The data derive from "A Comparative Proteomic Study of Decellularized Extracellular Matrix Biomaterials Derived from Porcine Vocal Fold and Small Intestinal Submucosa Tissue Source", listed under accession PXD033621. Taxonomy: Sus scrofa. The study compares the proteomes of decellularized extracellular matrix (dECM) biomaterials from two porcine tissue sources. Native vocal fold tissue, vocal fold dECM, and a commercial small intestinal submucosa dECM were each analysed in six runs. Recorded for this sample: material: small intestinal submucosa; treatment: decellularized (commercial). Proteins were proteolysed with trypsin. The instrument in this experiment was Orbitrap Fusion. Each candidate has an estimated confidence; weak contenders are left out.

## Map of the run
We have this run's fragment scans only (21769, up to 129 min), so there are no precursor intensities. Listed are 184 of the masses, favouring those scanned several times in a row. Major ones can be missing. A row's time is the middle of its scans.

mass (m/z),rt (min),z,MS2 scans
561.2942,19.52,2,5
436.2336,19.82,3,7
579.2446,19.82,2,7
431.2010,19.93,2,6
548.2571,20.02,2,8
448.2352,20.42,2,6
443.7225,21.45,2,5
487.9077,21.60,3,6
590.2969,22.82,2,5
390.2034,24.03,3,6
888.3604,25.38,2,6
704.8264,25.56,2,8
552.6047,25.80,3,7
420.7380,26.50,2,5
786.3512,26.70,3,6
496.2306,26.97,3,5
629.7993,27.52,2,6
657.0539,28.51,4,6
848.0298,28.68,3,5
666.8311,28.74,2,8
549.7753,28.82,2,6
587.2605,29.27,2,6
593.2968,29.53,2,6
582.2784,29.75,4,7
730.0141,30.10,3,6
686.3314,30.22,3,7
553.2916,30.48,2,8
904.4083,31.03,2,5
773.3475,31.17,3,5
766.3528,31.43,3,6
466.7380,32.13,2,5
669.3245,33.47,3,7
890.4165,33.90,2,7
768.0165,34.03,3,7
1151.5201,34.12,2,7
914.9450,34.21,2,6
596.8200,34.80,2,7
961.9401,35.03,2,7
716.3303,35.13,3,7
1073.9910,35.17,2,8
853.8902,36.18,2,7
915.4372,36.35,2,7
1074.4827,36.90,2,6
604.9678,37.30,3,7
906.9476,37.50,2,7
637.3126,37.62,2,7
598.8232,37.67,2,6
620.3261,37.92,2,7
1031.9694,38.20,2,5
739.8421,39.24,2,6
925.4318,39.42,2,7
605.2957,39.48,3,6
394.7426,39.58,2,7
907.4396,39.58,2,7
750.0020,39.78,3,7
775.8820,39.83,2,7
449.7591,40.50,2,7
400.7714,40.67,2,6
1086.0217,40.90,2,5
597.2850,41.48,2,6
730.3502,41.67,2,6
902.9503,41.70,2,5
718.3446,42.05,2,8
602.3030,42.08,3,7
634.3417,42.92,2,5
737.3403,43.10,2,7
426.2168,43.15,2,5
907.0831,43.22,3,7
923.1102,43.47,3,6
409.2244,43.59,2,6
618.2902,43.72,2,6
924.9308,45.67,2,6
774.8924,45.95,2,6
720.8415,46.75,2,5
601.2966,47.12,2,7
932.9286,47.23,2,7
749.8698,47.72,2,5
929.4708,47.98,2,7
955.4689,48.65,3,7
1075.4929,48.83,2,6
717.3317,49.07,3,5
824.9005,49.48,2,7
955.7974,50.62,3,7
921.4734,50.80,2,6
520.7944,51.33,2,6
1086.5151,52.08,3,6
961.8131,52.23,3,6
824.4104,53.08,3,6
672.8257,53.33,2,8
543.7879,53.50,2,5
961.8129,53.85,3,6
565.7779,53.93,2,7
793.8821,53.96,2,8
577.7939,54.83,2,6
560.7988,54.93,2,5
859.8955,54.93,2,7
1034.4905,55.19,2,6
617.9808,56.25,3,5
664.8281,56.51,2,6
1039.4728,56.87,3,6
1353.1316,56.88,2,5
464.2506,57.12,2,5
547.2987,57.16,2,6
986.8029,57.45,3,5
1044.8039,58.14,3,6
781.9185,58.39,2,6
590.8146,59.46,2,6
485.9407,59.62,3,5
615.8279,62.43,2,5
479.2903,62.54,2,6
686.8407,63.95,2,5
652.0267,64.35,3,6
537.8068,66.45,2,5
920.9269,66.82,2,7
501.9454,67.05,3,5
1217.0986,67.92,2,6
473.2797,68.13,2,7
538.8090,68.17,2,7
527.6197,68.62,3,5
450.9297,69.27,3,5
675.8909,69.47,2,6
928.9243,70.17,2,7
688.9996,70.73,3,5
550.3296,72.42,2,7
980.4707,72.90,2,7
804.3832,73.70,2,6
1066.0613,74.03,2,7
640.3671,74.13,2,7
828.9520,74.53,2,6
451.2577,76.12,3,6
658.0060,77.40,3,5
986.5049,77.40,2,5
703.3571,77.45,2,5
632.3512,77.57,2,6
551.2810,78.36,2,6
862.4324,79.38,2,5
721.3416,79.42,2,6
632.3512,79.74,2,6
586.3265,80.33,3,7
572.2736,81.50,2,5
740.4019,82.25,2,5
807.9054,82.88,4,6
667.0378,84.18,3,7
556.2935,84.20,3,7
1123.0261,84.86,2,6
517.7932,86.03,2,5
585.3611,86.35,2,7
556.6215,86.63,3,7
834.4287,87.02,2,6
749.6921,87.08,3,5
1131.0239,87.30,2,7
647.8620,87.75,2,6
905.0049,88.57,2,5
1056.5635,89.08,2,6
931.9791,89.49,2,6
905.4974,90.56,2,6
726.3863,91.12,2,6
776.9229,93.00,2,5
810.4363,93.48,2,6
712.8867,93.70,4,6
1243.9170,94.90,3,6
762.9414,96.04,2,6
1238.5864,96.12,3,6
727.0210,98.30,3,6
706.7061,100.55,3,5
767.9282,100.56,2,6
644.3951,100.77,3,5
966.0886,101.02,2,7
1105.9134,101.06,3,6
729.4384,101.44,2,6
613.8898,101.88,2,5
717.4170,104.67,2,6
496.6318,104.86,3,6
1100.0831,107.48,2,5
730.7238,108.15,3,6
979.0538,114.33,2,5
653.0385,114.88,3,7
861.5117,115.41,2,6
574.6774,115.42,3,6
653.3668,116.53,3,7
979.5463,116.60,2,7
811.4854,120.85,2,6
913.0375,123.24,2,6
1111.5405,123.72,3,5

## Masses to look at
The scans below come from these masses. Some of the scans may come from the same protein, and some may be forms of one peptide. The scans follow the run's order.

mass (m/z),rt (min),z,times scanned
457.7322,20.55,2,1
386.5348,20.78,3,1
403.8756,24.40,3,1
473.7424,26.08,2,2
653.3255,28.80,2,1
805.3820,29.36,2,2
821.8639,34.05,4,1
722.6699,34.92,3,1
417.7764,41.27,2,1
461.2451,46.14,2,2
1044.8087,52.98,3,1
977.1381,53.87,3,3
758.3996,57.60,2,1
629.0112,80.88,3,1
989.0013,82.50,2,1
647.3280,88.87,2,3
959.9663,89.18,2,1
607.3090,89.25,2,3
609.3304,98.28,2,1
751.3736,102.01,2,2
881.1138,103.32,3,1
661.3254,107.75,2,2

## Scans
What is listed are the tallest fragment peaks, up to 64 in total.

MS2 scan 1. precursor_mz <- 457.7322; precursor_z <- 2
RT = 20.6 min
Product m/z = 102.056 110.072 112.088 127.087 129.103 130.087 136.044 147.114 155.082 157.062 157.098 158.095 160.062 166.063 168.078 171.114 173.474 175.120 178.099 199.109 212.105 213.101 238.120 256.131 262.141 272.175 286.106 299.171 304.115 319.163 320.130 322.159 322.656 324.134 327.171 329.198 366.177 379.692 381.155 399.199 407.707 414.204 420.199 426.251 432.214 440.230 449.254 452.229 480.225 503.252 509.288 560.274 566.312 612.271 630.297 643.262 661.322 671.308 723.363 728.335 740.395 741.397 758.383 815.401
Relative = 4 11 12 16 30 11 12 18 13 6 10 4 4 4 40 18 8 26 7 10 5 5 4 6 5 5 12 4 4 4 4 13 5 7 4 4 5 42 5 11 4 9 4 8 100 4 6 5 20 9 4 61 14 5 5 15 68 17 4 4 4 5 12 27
First choice: VGPTGAP[+15.9949]GDK [strong]
Peak assignments:
127.087: int. GP-CO
129.103: a2+
130.087: y1-NH3+
147.114: y1+
155.082: int. GP
157.098: b2+
171.114: int. PT-CO
199.109: int. PT
238.120: int. GPT-H2O
256.131: int. GPT
262.141: y2+
286.106: int. P[+15.9949]GD
319.163: y3+
322.159: y7-H2O++
327.171: int. PTGA
379.692: y8++
399.199: y9-H2O++
414.204: y4-H2O+
432.214: y4+
503.252: y5+
560.274: y6+
661.322: y7+
758.383: y8+
815.401: y9+

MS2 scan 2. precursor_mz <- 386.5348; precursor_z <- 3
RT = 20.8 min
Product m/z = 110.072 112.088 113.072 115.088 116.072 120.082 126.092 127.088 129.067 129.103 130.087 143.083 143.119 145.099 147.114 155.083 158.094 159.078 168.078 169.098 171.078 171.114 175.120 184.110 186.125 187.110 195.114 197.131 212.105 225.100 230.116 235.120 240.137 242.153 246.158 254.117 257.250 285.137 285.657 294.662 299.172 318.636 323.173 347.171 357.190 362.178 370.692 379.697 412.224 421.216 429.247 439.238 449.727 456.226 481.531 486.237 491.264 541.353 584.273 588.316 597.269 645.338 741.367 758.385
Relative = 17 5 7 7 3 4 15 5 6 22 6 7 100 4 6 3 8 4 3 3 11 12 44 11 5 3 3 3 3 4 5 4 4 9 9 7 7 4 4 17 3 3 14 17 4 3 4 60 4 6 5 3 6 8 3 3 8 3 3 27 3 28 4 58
First choice: GIAGTP[+15.9949]GP[+15.9949]KGDR [moderate]
Peak assignments:
112.088: imm(R-NH3)
129.067: int. AG
143.083: int. P[+15.9949]G-CO
143.119: a2+
158.094: y1-NH3+
159.078: int. GT
171.078: int. P[+15.9949]G
171.114: b2+
175.120: y1+
186.125: int. KG
212.105: int. AGT-H2O
230.116: int. AGT
242.153: b3+
285.657: y5-H2O++
294.662: y5++
299.172: b4+
323.173: y6++
347.171: y3+
370.692: y7-H2O++
379.697: y7++
412.224: int. P[+15.9949]GP[+15.9949]K
421.216: y8-H2O++
449.727: y9-H2O++
584.273: int. P[+15.9949]GP[+15.9949]KGD
588.316: y5+
645.338: y6+
741.367: y7-NH3+
758.385: y7+

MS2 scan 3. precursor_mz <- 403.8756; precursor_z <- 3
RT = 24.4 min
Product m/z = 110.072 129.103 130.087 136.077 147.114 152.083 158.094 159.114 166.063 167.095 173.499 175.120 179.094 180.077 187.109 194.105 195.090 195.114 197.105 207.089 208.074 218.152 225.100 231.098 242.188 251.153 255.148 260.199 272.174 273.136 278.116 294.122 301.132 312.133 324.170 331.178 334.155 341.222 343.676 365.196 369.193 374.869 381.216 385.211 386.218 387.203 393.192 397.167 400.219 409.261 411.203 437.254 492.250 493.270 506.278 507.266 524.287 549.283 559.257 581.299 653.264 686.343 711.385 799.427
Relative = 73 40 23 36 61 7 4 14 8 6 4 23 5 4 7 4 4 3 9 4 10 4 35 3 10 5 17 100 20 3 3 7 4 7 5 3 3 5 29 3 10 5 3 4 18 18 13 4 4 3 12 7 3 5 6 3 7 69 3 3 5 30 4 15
First choice: SHSVIHYNPR [very strong]
Peak assignments:
110.072: imm(H)
136.077: imm(Y)
158.094: y1-NH3+
159.114: int. SV-CO
175.120: y1+
187.109: int. SV
197.105: a2+
207.089: b2-H2O+
225.100: b2+
251.153: int. IH
255.148: y2-NH3+
272.174: y2+
273.136: int. HY-CO
278.116: int. YN
294.122: b3-H2O+
301.132: int. HY
312.133: b3+
324.170: int. HSV
331.178: b6++
343.676: y5++
369.193: y3-NH3+
374.869: y9+++
386.218: y3+
393.192: b4-H2O+
400.219: y6++
411.203: b4+
437.254: int. HSVI
493.270: y8++
506.278: b5-H2O+
524.287: b5+
549.283: y4+
686.343: y5+
799.427: y6+

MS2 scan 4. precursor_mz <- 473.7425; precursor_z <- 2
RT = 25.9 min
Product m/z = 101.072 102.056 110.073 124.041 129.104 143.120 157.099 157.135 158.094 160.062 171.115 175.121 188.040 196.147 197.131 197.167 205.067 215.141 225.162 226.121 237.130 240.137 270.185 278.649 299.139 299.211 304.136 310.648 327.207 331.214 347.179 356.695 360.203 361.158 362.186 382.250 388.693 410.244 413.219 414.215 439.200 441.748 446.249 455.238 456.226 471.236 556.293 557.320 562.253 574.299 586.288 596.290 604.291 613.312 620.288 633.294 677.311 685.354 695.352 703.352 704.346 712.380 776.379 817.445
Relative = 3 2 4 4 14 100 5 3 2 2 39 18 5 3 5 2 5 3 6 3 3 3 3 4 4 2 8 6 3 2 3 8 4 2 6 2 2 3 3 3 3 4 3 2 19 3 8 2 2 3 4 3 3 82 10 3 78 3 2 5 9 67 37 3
First choice: GIVGM[+15.9949]P[+15.9949]GQR [strong]
Peak assignments:
101.072: imm(Q)
129.104: int. VG-CO
143.120: a2+
157.099: int. VG
158.094: y1-NH3+
171.115: b2+
175.121: y1+
205.067: int. GM[+15.9949]
237.130: y4++
270.185: b3+
278.649: y5-CH4SO++
299.139: int. P[+15.9949]GQ
299.211: a4+
304.136: int. VGM[+15.9949]
310.648: y5++
327.207: b4+
356.695: y7-CH4SO++
360.203: y3+
388.693: y7++
410.244: b5-CH4SO+
441.748: precursor-CH4SO++
455.238: y4-H2O+
556.293: y5-CH4SO+
613.312: y6-CH4SO+
620.288: y5+
677.311: y6+
712.380: y7-CH4SO+
776.379: y7+

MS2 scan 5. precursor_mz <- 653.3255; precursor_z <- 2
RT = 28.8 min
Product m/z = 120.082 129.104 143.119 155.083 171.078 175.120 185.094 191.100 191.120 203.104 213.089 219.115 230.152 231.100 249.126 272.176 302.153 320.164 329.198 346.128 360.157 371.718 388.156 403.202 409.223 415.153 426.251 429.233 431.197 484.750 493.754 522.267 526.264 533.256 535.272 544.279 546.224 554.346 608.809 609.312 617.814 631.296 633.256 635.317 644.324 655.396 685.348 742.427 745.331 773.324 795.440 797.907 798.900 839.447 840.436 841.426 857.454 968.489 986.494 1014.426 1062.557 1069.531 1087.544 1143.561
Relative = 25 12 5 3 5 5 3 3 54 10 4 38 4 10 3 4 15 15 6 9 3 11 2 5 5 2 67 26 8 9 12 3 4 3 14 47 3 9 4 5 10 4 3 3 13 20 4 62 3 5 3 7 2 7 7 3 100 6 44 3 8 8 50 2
First choice: AFTEDSTKPGPR [very strong]
Peak assignments:
120.082: imm(F)
155.083: int. PG
175.120: y1+
191.120: a2+
203.104: int. TE-CO
213.089: int. TE-H2O
219.115: b2+
230.152: int. TK
231.100: int. TE
249.126: int. FT
272.176: y2+
302.153: b3-H2O+
320.164: b3+
329.198: y3+
346.128: int. TED
371.718: y7++
409.223: y4-NH3+
426.251: y4+
429.233: y8++
431.197: b4-H2O+
484.750: y9-H2O++
493.754: y9++
535.272: y10-H2O++
544.279: y10++
546.224: b5-H2O+
554.346: y5+
608.809: y11-H2O++
609.312: y11-H2O++ 13C
617.814: y11++
633.256: b6-H2O+
644.324: precursor-H2O++
655.396: y6+
742.427: y7+
839.447: y8-H2O+
840.436: y8-NH3+
857.454: y8+
968.489: y9-H2O+
986.494: y9+
1069.531: y10-H2O+
1087.544: y10+

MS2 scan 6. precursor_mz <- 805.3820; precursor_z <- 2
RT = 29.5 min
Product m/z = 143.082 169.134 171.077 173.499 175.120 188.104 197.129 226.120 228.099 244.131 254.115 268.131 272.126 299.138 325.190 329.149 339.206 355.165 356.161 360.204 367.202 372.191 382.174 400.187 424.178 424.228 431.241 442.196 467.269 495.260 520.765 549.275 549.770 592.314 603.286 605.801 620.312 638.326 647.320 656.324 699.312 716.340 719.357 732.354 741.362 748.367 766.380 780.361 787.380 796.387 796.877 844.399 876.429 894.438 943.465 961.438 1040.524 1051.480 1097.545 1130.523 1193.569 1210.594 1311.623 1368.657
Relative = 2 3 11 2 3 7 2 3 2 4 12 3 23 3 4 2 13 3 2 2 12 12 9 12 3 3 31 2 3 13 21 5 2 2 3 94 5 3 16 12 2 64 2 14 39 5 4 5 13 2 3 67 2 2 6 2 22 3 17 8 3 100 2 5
First choice: GAP[+15.9949]GTP[+15.9949]GPVGAP[+15.9949]GDAGQR [moderate]
Peak assignments:
143.082: int. P[+15.9949]G-CO
169.134: int. PV-CO
171.077: int. P[+15.9949]G
175.120: y1+
197.129: int. PV
254.115: int. P[+15.9949]GT-H2O
268.131: int. P[+15.9949]GP
272.126: int. P[+15.9949]GT
299.138: b4+
325.190: int. PVGA
329.149: int. GTP[+15.9949]G
360.204: y3+
367.202: int. P[+15.9949]GPV
372.191: a5+
382.174: b5-H2O+
400.187: b5+
431.241: y4+
442.196: int. P[+15.9949]GTP[+15.9949]G
495.260: int. P[+15.9949]GPVGA
520.765: y11++
549.275: y12++
603.286: y6+
605.801: y13++
647.320: y14-H2O++
656.324: y14++
699.312: y7-NH3+
716.340: y7+
732.354: y16-H2O++
741.362: y16++
748.367: b9-H2O+
766.380: b9+
787.380: y8+
796.387: precursor-H2O++
796.877: precursor-NH3++
844.399: y9+
876.429: b11-H2O+
894.438: b11+
943.465: y10+
1040.524: y11+
1097.545: y12+
1193.569: y13-NH3+
1210.594: y13+
1368.657: y15+

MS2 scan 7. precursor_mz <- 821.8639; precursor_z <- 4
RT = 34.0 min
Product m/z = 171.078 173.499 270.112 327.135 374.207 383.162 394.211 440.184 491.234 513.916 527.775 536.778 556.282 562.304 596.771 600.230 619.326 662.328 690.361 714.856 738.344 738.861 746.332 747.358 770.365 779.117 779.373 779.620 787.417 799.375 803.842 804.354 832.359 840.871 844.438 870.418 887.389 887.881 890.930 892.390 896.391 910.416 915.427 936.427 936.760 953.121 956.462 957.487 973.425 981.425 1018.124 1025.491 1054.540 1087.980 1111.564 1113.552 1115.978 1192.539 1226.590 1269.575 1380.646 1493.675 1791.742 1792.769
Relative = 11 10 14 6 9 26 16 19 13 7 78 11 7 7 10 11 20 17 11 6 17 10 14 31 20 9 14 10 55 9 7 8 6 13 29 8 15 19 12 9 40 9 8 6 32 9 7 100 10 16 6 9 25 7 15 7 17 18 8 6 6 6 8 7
First choice: GP[+15.9949]AGPP[+15.9949]GGPGDKGDP[+15.9949]GEDGQP[+15.9949]GPDGPP[+15.9949]GPAGTTGQR [very weak]; alternatively GP[+15.9949]AGPPGGP[+15.9949]GDKGDP[+15.9949]GEDGQP[+15.9949]GPDGPP[+15.9949]GPAGTTGQR [very weak]
The peaks do not settle the modification site.
Peak assignments (best match):
171.078: b2+
270.112: int. PGD
327.135: int. GPGD
383.162: int. P[+15.9949]GPD
394.211: y8++
440.184: int. P[+15.9949]GPDG
491.234: b6-H2O+
527.775: y11++
556.282: y12++
562.304: y5+
596.771: b14++
600.230: int. P[+15.9949]GEDGQ
619.326: y6+
662.328: y14++
690.361: y7+
738.344: y16-H2O++
738.861: y16-NH3++
746.332: b17++
747.358: y16++
787.417: y8+
803.842: b18++
832.359: b19++
844.438: y9+
887.389: b20-H2O++
887.881: b20-NH3++
892.390: b11+
896.391: b20++
957.487: y10+
981.425: b22++
1054.540: y11+
1111.564: y12+
1115.978: b25++
1192.539: b14+
1226.590: y13+
1380.646: y15+
1493.675: y32++
1791.742: b20+

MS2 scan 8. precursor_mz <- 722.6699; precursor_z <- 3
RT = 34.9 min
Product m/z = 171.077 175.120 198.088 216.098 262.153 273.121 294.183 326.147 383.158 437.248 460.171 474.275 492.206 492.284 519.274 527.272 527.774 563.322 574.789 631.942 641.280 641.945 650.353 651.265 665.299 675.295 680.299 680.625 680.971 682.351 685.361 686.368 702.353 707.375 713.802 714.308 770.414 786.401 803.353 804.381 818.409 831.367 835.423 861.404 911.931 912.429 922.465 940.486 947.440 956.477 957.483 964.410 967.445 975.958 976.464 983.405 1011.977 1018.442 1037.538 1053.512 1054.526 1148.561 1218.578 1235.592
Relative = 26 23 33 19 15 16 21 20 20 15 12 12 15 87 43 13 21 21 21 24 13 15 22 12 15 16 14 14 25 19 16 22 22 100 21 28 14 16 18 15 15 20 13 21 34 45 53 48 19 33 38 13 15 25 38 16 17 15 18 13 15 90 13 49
First choice: GSAGATDNEKSPESQGSAPTFK [very strong]
Peak assignments:
198.088: b3-H2O+
216.098: b3+
273.121: b4+
294.183: y2+
326.147: b5-H2O+
460.171: int. TDNE
474.275: y4-H2O+
492.284: y4+
563.322: y5+
574.789: y11++
650.353: y6+
682.351: y13++
707.375: y7+
818.409: y8-NH3+
835.423: y8+
861.404: y16++
911.931: y17++
912.429: y17++ 13C
922.465: y9+
947.440: y18++
967.445: y19-NH3++
975.958: y19++
976.464: y19++ 13C
1018.442: b11+
1148.561: y11+
1218.578: y12-NH3+
1235.592: y12+

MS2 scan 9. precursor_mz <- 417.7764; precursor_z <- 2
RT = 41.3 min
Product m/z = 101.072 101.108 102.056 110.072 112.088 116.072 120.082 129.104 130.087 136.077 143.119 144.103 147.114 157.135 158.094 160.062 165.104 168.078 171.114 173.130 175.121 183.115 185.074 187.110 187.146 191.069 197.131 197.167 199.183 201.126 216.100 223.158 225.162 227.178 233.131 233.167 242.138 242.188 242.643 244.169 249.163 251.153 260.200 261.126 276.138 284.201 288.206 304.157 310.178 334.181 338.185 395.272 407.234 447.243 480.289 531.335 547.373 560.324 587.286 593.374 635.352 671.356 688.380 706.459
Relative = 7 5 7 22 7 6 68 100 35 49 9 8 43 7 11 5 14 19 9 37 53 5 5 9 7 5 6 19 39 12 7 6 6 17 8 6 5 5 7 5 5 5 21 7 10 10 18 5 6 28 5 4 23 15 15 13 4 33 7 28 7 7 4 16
First choice: KILGYIK [weak]; alternatively KLLGYLK [very weak]
These differ only by I and L, which have the same mass.
Peak assignments (best match):
101.108: a1+
129.104: y1-H2O+
130.087: y1-NH3+
136.077: imm(Y)
147.114: y1+
225.162: b2-NH3+
242.188: b2+
260.200: y2+
284.201: int. ILG
334.181: int. LGY
395.272: b4-NH3+
480.289: y4+
593.374: y5+
706.459: y6+

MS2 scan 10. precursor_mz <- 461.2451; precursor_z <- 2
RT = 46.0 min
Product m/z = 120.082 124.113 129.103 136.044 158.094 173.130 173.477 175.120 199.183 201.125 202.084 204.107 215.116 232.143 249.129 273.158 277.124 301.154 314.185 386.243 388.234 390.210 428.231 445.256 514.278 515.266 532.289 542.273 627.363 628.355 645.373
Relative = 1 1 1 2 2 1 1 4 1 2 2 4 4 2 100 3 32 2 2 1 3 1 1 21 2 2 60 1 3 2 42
First choice: M[+31.9898]LLSGGVGR [strong]
Peak assignments:
136.044: a1+
158.094: y1-NH3+
173.130: int. LS-CO
175.120: y1+
201.125: int. LS
202.084: int. SGG
215.116: y2-NH3+
232.143: y2+
249.129: a2+
277.124: b2+
301.154: int. SGGV
314.185: y3-NH3+
388.234: y4+
390.210: b3+
428.231: y5-NH3+
445.256: y5+
514.278: y6-H2O+
515.266: y6-NH3+
532.289: y6+
627.363: y7-H2O+
645.373: y7+

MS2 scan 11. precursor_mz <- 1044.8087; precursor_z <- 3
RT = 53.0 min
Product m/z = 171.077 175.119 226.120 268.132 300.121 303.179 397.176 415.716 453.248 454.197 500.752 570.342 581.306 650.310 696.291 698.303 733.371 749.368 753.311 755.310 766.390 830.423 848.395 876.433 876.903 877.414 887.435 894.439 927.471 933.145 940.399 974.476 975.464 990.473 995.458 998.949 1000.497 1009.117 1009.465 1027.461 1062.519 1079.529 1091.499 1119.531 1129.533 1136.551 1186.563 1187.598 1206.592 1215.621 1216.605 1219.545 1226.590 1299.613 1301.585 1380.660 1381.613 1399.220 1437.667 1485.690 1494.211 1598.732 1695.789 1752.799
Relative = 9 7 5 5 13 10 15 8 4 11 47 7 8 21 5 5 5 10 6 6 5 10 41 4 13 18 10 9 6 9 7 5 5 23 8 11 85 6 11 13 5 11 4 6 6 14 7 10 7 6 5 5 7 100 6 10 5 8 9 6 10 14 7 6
First choice: GPQGLQGQQGGAGP[+15.9949]MGPP[+15.9949]GEP[+15.9949]GEP[+15.9949]GP[+15.9949]M[+15.9949]GPIGAR [very weak]; alternatively GPQGLQGQQGGAGPM[+15.9949]GPP[+15.9949]GEP[+15.9949]GEP[+15.9949]GP[+15.9949]M[+15.9949]GPIGAR [very weak]; alternatively GPQGLQGQQGGAGP[+15.9949]MGPP[+15.9949]GEP[+15.9949]GEP[+15.9949]GPM[+15.9949]GP[+15.9949]IGAR [very weak]
The peaks do not settle the modification site.
Peak assignments (best match):
171.077: int. GP[+15.9949]
175.119: y1+
226.120: int. PQ
268.132: int. GPP[+15.9949]
300.121: int. P[+15.9949]GE
303.179: y3+
397.176: int. PP[+15.9949]GE
415.716: y8++
453.248: b5+
500.752: y10++
570.342: y6+
581.306: b6+
650.310: y13++
749.368: b8-NH3+
766.390: b8+
830.423: y8+
848.395: y17++
876.433: b9-H2O+
876.903: y18++
877.414: b9-NH3+
887.435: y9+
894.439: b9+
990.473: b11-H2O+
995.458: y21-CH4SO++
998.949: y20++
1000.497: y10+
1027.461: y21++
1062.519: b12-NH3+
1079.529: b12+
1091.499: y23++
1119.531: b13-NH3+
1129.533: y11+
1136.551: b13+
1186.563: y12+
1299.613: y13+
1380.660: b15+
1437.667: b16+
1485.690: y15+
1598.732: y16+
1695.789: y17+
1752.799: y18+

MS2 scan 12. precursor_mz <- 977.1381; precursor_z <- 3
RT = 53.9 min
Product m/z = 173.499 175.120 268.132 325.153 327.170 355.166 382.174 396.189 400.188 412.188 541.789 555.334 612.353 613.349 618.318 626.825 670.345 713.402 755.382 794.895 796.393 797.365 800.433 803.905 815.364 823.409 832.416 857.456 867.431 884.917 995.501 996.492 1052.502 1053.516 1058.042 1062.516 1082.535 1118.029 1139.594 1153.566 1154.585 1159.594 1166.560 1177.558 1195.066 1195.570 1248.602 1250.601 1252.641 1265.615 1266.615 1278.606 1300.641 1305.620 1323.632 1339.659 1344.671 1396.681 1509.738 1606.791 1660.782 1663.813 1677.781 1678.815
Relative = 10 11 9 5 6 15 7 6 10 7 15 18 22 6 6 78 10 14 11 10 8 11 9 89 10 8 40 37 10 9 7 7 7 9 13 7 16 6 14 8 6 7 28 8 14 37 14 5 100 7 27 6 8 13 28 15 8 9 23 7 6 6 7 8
First choice: GPTGSP[+15.9949]GTSGPP[+15.9949]GLAGPP[+15.9949]GSP[+15.9949]GPQGSTGP[+15.9949]PGIR [very weak]; alternatively GPTGSP[+15.9949]GTSGP[+15.9949]PGLAGPP[+15.9949]GSP[+15.9949]GPQGSTGPP[+15.9949]GIR [very weak]
The peaks do not settle the modification site.
Peak assignments (best match):
175.120: y1+
268.132: int. GPP[+15.9949]
325.153: int. GPP[+15.9949]G
355.166: int. SGPP[+15.9949]
382.174: b5-H2O+
396.189: int. P[+15.9949]GPQ
400.188: b5+
541.789: y11++
555.334: y5+
612.353: y6+
618.318: y13-NH3++
626.825: y13++
670.345: y14++
713.402: y7+
755.382: y16++
794.895: y17-H2O++
797.365: b10-H2O+
800.433: y8+
803.905: y17++
815.364: b10+
823.409: y18-H2O++
832.416: y18++
857.456: y9+
1058.042: y23++
1139.594: y12+
1177.558: b14-H2O+
1195.570: b14+
1248.602: b15-H2O+
1252.641: y13+
1265.615: y28++
1266.615: b15+
1300.641: y29-NH3++
1305.620: b16-H2O+
1323.632: b16+
1339.659: y14+
1396.681: y15+
1509.738: y16+
1606.791: y17+
1663.813: y18+
1677.781: b20+

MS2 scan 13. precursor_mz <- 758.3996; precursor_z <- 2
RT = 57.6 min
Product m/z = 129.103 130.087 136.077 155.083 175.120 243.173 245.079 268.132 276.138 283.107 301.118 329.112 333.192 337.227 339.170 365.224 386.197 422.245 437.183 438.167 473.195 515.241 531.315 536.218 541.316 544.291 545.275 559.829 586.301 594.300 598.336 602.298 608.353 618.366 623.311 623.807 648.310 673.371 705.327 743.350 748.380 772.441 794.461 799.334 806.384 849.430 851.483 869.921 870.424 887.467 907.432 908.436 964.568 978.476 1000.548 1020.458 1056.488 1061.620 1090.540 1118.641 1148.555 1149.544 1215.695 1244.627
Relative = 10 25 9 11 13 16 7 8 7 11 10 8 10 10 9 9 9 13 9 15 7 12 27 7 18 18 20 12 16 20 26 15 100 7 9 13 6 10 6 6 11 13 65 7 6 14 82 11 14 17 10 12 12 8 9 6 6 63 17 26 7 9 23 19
First choice: EGNPGPLGPVGPP[+15.9949]GVR [moderate]
Peak assignments:
155.083: int. PG
175.120: y1+
268.132: int. GPP[+15.9949]
283.107: b3-H2O+
301.118: b3+
365.224: int. PGPL
422.245: int. PGPLG
437.183: b5-H2O+
438.167: b5-NH3+
531.315: y11++
541.316: y5+
559.829: y12++
598.336: y6+
608.353: y13++
648.310: b7-NH3+
705.327: b8-NH3+
794.461: y8+
851.483: y9+
964.568: y10+
1061.620: y11+
1118.641: y12+
1215.695: y13+

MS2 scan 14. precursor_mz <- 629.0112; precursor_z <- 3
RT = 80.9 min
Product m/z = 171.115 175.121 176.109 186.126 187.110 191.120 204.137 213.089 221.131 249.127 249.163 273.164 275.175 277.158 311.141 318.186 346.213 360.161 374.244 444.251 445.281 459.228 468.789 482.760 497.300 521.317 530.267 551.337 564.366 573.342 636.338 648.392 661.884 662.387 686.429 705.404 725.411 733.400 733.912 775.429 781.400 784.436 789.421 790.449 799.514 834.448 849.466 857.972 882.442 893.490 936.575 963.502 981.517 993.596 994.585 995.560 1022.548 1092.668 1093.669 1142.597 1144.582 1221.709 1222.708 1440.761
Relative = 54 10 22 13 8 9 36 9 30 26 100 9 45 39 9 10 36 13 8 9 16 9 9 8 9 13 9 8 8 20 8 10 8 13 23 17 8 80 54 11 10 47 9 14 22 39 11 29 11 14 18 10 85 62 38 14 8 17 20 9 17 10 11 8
First choice: VAFTGSTEVGHLIQVAAGK [very strong]
Peak assignments:
171.115: b2+
186.126: y2-H2O+
187.110: y2-NH3+
204.137: y2+
221.131: int. FT-CO
249.127: int. FT
275.175: y3+
318.186: b3+
346.213: y4+
445.281: y5+
468.789: y9++
497.300: y10++
573.342: y6+
661.884: y13++
686.429: y7+
705.404: y14++
733.912: y15++
775.429: y16-H2O++
784.436: y16++
799.514: y8+
849.466: y17-NH3++
857.972: y17++
893.490: y18++
936.575: y9+
993.596: y10+
1092.668: y11+
1093.669: y11+ 13C
1221.709: y12+
1222.708: y12+ 13C
1440.761: b14+

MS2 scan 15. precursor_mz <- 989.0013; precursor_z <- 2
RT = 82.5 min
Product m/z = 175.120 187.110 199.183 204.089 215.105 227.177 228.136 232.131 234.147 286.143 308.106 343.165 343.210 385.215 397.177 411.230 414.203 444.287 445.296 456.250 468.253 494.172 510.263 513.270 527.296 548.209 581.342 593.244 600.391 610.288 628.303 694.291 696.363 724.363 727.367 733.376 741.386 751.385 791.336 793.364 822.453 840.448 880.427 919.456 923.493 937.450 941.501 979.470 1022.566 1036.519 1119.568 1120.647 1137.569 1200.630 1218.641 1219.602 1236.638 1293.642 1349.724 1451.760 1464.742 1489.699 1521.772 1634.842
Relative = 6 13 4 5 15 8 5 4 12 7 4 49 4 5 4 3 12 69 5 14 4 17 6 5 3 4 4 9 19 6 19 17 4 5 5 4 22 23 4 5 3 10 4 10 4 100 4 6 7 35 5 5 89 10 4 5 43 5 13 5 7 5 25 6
First choice: DVQIGDIVTVGEC[+47.9847]RPLSK [strong]
Peak assignments:
187.110: a2+
215.105: b2+
228.136: int. VQ
234.147: y2+
286.143: int. IGD
308.106: int. C[+47.9847]R
343.165: b3+
385.215: int. GDIV
414.203: int. QIGD
444.287: y4+
456.250: b4+
494.172: int. GEC[+47.9847]R
513.270: b5+
600.391: y5+
610.288: b6-H2O+
628.303: b6+
724.363: b7-NH3+
733.376: y6-H2O+
741.386: b7+
751.385: y6+
840.448: b8+
880.427: y7+
923.493: b9-H2O+
937.450: y8+
941.501: b9+
1022.566: b10-H2O+
1036.519: y9+
1119.568: y10-H2O+
1137.569: y10+
1219.602: y11-NH3+
1236.638: y11+
1349.724: y12+
1464.742: y13+
1521.772: y14+

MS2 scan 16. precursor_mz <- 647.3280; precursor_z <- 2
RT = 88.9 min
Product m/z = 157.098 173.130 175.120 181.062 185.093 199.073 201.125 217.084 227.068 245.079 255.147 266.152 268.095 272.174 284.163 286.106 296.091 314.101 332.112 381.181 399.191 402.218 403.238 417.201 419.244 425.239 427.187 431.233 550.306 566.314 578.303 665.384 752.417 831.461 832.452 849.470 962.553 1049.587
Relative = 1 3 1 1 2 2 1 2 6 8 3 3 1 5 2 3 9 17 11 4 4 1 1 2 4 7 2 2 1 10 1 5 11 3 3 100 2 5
First choice: EDSLPSVFFPR [very strong]
Peak assignments:
157.098: int. PS-CO
173.130: int. SL-CO
175.120: y1+
185.093: int. PS
201.125: int. SL
217.084: a2+
227.068: b2-H2O+
245.079: b2+
255.147: y2-NH3+
266.152: int. PSV-H2O
272.174: y2+
284.163: int. PSV
314.101: b3-H2O+
332.112: b3+
402.218: y3-NH3+
419.244: y3+
425.239: y7++
427.187: b4-H2O+
431.233: int. PSVF
566.314: y4+
578.303: int. PSVFF
665.384: y5+
752.417: y6+
831.461: y7-H2O+
849.470: y7+
962.553: y8+
1049.587: y9+

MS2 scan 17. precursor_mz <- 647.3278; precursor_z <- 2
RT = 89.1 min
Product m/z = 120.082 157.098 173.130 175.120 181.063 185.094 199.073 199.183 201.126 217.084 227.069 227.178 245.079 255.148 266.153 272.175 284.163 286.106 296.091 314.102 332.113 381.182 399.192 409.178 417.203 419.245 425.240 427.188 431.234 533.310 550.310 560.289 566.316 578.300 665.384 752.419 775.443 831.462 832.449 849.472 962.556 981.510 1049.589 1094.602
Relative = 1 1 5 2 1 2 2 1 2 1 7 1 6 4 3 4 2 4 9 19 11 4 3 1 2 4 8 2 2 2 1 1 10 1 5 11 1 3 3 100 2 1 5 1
Same precursor as scan 16 and at about the same time. Shared peaks include that scan's y3+, y4+, y5+, y6+, y7+, y7++, y8+ and y9+.
First choice: EDSLPSVFFPR [very strong]
Peak assignments:
120.082: imm(F)
157.098: int. PS-CO
173.130: int. SL-CO
175.120: y1+
185.094: int. PS
201.126: int. SL
217.084: a2+
227.069: b2-H2O+
245.079: b2+
255.148: y2-NH3+
266.153: int. PSV-H2O
272.175: y2+
284.163: int. PSV
314.102: b3-H2O+
332.113: b3+
419.245: y3+
425.240: y7++
427.188: b4-H2O+
431.234: int. PSVF
566.316: y4+
578.300: int. PSVFF
665.384: y5+
752.419: y6+
831.462: y7-H2O+
832.449: y7-NH3+
849.472: y7+
962.556: y8+
1049.589: y9+

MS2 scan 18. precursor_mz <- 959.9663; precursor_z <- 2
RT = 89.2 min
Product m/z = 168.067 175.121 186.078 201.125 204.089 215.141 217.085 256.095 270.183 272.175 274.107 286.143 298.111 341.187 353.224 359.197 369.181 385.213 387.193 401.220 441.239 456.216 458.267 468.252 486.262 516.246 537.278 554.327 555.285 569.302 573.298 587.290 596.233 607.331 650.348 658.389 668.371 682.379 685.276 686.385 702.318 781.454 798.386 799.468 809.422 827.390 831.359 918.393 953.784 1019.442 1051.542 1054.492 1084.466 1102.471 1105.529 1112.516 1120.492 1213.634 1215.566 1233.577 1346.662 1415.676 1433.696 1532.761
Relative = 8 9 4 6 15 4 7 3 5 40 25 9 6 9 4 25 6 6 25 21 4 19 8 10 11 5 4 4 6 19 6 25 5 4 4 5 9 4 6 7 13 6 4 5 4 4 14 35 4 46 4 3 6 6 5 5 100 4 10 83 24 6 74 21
First choice: TDGLVSLLTTSEDADEPR [very strong]
Peak assignments:
175.121: y1+
201.125: int. SL
215.141: int. LT
217.085: b2+
256.095: b3-H2O+
270.183: int. GLV
272.175: y2+
274.107: b3+
286.143: int. DGL
359.197: a4+
369.181: b4-H2O+
385.213: int. DGLV
387.193: b4+
401.220: y3+
458.267: a5+
468.252: b5-H2O+
486.262: b5+
516.246: y4+
555.285: b6-H2O+
573.298: b6+
587.290: y5+
658.389: a7+
668.371: b7-H2O+
686.385: b7+
702.318: y6+
781.454: b8-H2O+
799.468: b8+
831.359: y7+
918.393: y8+
1019.442: y9+
1102.471: y10-H2O+
1120.492: y10+
1215.566: y11-H2O+
1233.577: y11+
1346.662: y12+
1415.676: y13-H2O+
1433.696: y13+
1532.761: y14+

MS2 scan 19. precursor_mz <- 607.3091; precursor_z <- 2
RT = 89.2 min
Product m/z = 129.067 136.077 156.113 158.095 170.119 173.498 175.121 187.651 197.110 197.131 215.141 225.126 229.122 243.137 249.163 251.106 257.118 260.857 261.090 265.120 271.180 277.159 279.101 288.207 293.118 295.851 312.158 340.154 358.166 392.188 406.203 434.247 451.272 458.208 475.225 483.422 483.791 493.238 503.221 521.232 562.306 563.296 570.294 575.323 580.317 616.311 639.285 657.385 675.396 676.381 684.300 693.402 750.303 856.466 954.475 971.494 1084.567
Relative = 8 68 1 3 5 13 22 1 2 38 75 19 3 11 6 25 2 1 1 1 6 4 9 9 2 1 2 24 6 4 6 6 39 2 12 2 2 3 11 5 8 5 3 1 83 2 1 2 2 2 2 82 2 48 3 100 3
First choice: EIDYLEYLR [very strong]
Peak assignments:
136.077: imm(Y)
158.095: y1-NH3+
175.121: y1+
215.141: a2+
225.126: b2-H2O+
229.122: int. ID
243.137: b2+
249.163: int. YL-CO
251.106: int. DY-CO
265.120: int. EY-CO
271.180: y2-NH3+
277.159: int. YL
279.101: int. DY
288.207: y2+
293.118: int. EY
340.154: b3-H2O+
358.166: b3+
392.188: int. IDY
406.203: int. YLE
434.247: y3-NH3+
451.272: y3+
493.238: a4+
503.221: b4-H2O+
521.232: b4+
562.306: y4-H2O+
580.317: y4+
616.311: b5-H2O+
675.396: y5-H2O+
676.381: y5-NH3+
693.402: y5+
856.466: y6+
954.475: y7-NH3+
971.494: y7+

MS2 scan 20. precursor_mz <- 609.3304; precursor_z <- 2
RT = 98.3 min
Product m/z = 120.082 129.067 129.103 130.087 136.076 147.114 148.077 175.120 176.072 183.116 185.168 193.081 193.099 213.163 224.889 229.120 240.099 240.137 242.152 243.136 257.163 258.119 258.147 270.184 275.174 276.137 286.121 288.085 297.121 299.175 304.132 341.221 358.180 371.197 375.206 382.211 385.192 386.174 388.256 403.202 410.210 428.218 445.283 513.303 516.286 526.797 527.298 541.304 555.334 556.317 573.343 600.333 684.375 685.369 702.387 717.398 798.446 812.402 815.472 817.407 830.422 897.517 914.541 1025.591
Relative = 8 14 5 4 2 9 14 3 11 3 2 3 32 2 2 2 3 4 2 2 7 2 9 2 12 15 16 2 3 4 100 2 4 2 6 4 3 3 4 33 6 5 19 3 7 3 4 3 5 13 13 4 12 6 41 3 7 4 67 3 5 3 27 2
First choice: [+27.9949]-FQVLEQGLQK [strong]
Peak assignments:
120.082: imm(F)
129.103: y1-H2O+
130.087: y1-NH3+
147.114: y1+
148.077: a1+
176.072: b1+
185.168: int. VL-CO
213.163: int. VL
242.152: int. LQ
243.136: int. LE
257.163: y2-H2O+
258.147: y2-NH3+
275.174: y2+
276.137: a2+
286.121: b2-H2O+
299.175: int. QGL
304.132: b2+
341.221: int. QVL
371.197: int. LEQ
375.206: a3+
385.192: b3-H2O+
386.174: b3-NH3+
388.256: y3+
403.202: b3+
428.218: int. LEQG
445.283: y4+
516.286: b4+
556.317: y5-NH3+
573.343: y5+
600.333: precursor-H2O++
684.375: y6-H2O+
702.387: y6+
798.446: y7-NH3+
812.402: b7-H2O+
815.472: y7+
830.422: b7+
897.517: y8-NH3+
914.541: y8+

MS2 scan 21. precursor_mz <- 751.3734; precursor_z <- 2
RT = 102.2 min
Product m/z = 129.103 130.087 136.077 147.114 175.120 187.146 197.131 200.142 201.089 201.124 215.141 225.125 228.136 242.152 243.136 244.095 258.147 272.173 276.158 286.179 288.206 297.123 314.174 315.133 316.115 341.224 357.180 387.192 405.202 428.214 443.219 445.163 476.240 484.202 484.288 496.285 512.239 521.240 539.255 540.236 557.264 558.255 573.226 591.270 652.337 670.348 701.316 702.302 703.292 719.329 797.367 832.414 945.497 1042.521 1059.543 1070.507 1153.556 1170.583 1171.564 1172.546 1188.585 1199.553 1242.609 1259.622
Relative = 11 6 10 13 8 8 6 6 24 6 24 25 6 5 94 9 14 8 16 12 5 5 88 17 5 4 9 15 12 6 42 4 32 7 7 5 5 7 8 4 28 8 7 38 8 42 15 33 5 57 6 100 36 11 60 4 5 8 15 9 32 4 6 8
First choice: [+27.9949]-TLAENLIQDAEEK [strong]
Peak assignments:
129.103: y1-H2O+
130.087: y1-NH3+
147.114: y1+
200.142: int. NL-CO
201.089: int. AE
215.141: a2+
225.125: b2-H2O+
228.136: int. NL
242.152: int. IQ
243.136: b2+
244.095: int. EN
258.147: y2-H2O+
276.158: y2+
286.179: a3+
297.123: int. AEN-H2O
314.174: b3+
315.133: int. AEN
316.115: int. DAE
341.224: int. NLI
357.180: int. ENL
387.192: y3-H2O+
405.202: y3+
443.219: b4+
445.163: int. DAEE
476.240: y4+
539.255: b5-H2O+
540.236: b5-NH3+
557.264: b5+
591.270: y5+
652.337: b6-H2O+
670.348: b6+
701.316: y6-H2O+
702.302: y6-NH3+
719.329: y6+
832.414: y7+
945.497: y8+
1042.521: y9-NH3+
1059.543: y9+
1170.583: y10-H2O+
1171.564: y10-NH3+
1188.585: y10+
1242.609: y11-NH3+
1259.622: y11+

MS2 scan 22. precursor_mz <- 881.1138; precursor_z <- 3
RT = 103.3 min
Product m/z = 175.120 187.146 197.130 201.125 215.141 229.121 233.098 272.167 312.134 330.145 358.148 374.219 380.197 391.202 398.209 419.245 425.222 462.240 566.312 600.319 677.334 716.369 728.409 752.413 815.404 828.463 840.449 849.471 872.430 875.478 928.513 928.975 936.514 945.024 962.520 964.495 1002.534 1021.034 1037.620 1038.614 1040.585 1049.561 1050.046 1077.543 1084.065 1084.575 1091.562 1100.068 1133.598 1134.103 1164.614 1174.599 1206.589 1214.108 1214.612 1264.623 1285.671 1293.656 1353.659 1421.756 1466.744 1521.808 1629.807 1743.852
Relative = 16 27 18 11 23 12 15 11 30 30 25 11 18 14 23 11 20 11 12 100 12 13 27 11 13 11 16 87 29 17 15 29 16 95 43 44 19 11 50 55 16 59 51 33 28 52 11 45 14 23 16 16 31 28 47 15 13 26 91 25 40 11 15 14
Against scan 16, this peptide measures about 1347.68 Da heavier. The peaks in common include that scan's y1+, y3+, y4+, y6+ and y7+.
First choice: ITC[+58.0055]VYDPLGTVKEDSLPSVFFPR [very strong]
Peak assignments:
175.120: y1+
187.146: a2+
197.130: b2-H2O+
215.141: b2+
358.148: b3-H2O+
419.245: y3+
566.312: y4+
752.413: y6+
849.471: y7+
936.514: y17-NH3++
945.024: y17++
1002.534: y18++
1084.065: y19++
1084.575: y19++ 13C
1133.598: y20++
1134.103: y20++ 13C
1164.614: y10+
1214.108: y21++
1214.612: y21++ 13C
1264.623: y22++
1293.656: y11+
1421.756: y12+
Looks chimeric with: GGNTLTGLALNYIFENSFKPEAGAR (3+), giving b4+ 330.145, y4+ 374.219, y6+ 600.319, y7+ 728.409, y8+ 875.478

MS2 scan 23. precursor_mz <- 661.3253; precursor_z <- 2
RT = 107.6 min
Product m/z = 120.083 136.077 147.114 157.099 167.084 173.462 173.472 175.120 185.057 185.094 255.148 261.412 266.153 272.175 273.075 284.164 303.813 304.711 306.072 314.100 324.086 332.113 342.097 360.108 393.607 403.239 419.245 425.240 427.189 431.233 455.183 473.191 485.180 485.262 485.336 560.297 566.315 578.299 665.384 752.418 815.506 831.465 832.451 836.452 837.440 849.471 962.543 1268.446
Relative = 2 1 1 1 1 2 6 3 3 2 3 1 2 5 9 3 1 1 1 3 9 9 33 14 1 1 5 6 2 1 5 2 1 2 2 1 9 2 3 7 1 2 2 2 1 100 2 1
Against scan 16, the neutral mass is about 27.99 Da heavier. Recurring here: scan 16's y1+, y2+, y3+, y4+, y5+, y6+, y7+ and y7++. Shifted by that mass: scan 16's b2+ to 273.075, b3+ to 360.108.
First choice: [+27.9949]-EDSLPSVFFPR [strong]
Peak assignments:
120.083: imm(F)
157.099: int. PS-CO
167.084: int. PS-H2O
175.120: y1+
185.094: int. PS
255.148: y2-NH3+
266.153: int. PSV-H2O
272.175: y2+
273.075: b2+
284.164: int. PSV
332.113: a3+
342.097: b3-H2O+
360.108: b3+
419.245: y3+
425.240: y7++
431.233: int. PSVF
455.183: b4-H2O+
473.191: b4+
566.315: y4+
578.299: int. PSVFF
665.384: y5+
752.418: y6+
831.465: y7-H2O+
832.451: y7-NH3+
849.471: y7+

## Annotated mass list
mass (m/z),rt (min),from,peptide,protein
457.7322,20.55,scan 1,VGPTGAP[+15.9949]GDK,COL5A2
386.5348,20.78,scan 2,GIAGTP[+15.9949]GP[+15.9949]KGDR (uncertain),"COL5A2, if the peptide is right"
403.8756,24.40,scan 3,SHSVIHYNPR,Olfactomedin-like domain-containing protein (A0A4X1SIJ4)
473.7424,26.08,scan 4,GIVGM[+15.9949]P[+15.9949]GQR,COL5A2
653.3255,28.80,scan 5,AFTEDSTKPGPR,Olfactomedin-like domain-containing protein (A0A4X1SIJ4)
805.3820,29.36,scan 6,GAP[+15.9949]GTP[+15.9949]GPVGAP[+15.9949]GDAGQR (uncertain),"COL5A2, if the peptide is right"
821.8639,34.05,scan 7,GP[+15.9949]AGPP[+15.9949]GGPGDKGDP[+15.9949]GEDGQP[+15.9949]GPDGPP[+15.9949]GPAGTTGQR (only a guess),"COL5A2, if the peptide is right"
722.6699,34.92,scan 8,GSAGATDNEKSPESQGSAPTFK,"Myosin light chain kinase, smooth muscle (A0A8D1CAG3)"
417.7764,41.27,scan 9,KILGYIK (uncertain),"ALDH2, if the peptide is right"
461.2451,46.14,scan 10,M[+31.9898]LLSGGVGR,Olfactomedin-like domain-containing protein (A0A4X1SIJ4)
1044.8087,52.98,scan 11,GPQGLQGQQGGAGP[+15.9949]MGPP[+15.9949]GEP[+15.9949]GEP[+15.9949]GP[+15.9949]M[+15.9949]GPIGAR (only a guess),"COL5A2, if the peptide is right"
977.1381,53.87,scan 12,GPTGSP[+15.9949]GTSGPP[+15.9949]GLAGPP[+15.9949]GSP[+15.9949]GPQGSTGP[+15.9949]PGIR (only a guess),"COL5A2, if the peptide is right"
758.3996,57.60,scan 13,EGNPGPLGPVGPP[+15.9949]GVR (uncertain),"COL5A2, if the peptide is right"
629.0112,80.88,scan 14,VAFTGSTEVGHLIQVAAGK,ALDH2
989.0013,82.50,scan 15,DVQIGDIVTVGEC[+47.9847]RPLSK,RPS11
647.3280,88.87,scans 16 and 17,EDSLPSVFFPR,Olfactomedin-like domain-containing protein (A0A4X1SIJ4)
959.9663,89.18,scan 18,TDGLVSLLTTSEDADEPR,GALK1
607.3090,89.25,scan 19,EIDYLEYLR,Olfactomedin-like domain-containing protein (A0A4X1SIJ4)
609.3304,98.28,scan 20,[+27.9949]-FQVLEQGLQK,Olfactomedin-like domain-containing protein (A0A4X1SIJ4)
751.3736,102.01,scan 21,[+27.9949]-TLAENLIQDAEEK,a variant or close relative of Olfactomedin-like domain-containing protein (A0A4X1SIJ4)
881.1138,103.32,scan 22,ITC[+58.0055]VYDPLGTVKEDSLPSVFFPR,Olfactomedin-like domain-containing protein (A0A4X1SIJ4)
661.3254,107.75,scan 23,[+27.9949]-EDSLPSVFFPR,Olfactomedin-like domain-containing protein (A0A4X1SIJ4)

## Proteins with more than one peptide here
- Scans 1 and 4: 2 peptides of Collagen type V alpha 2 chain (COL5A2, A0A8D0XNT6). These scans cover residues 993-1001 and 1019-1028 of its 1499 residues. Scans 2, 6, 7, 11, 12 and 13 may belong here too.
- Scans 3, 5, 10, 16, 17, 19, 20, 21, 22 and 23: 8 peptides of Olfactomedin-like domain-containing protein (A0A4X1SIJ4) or of its close relatives.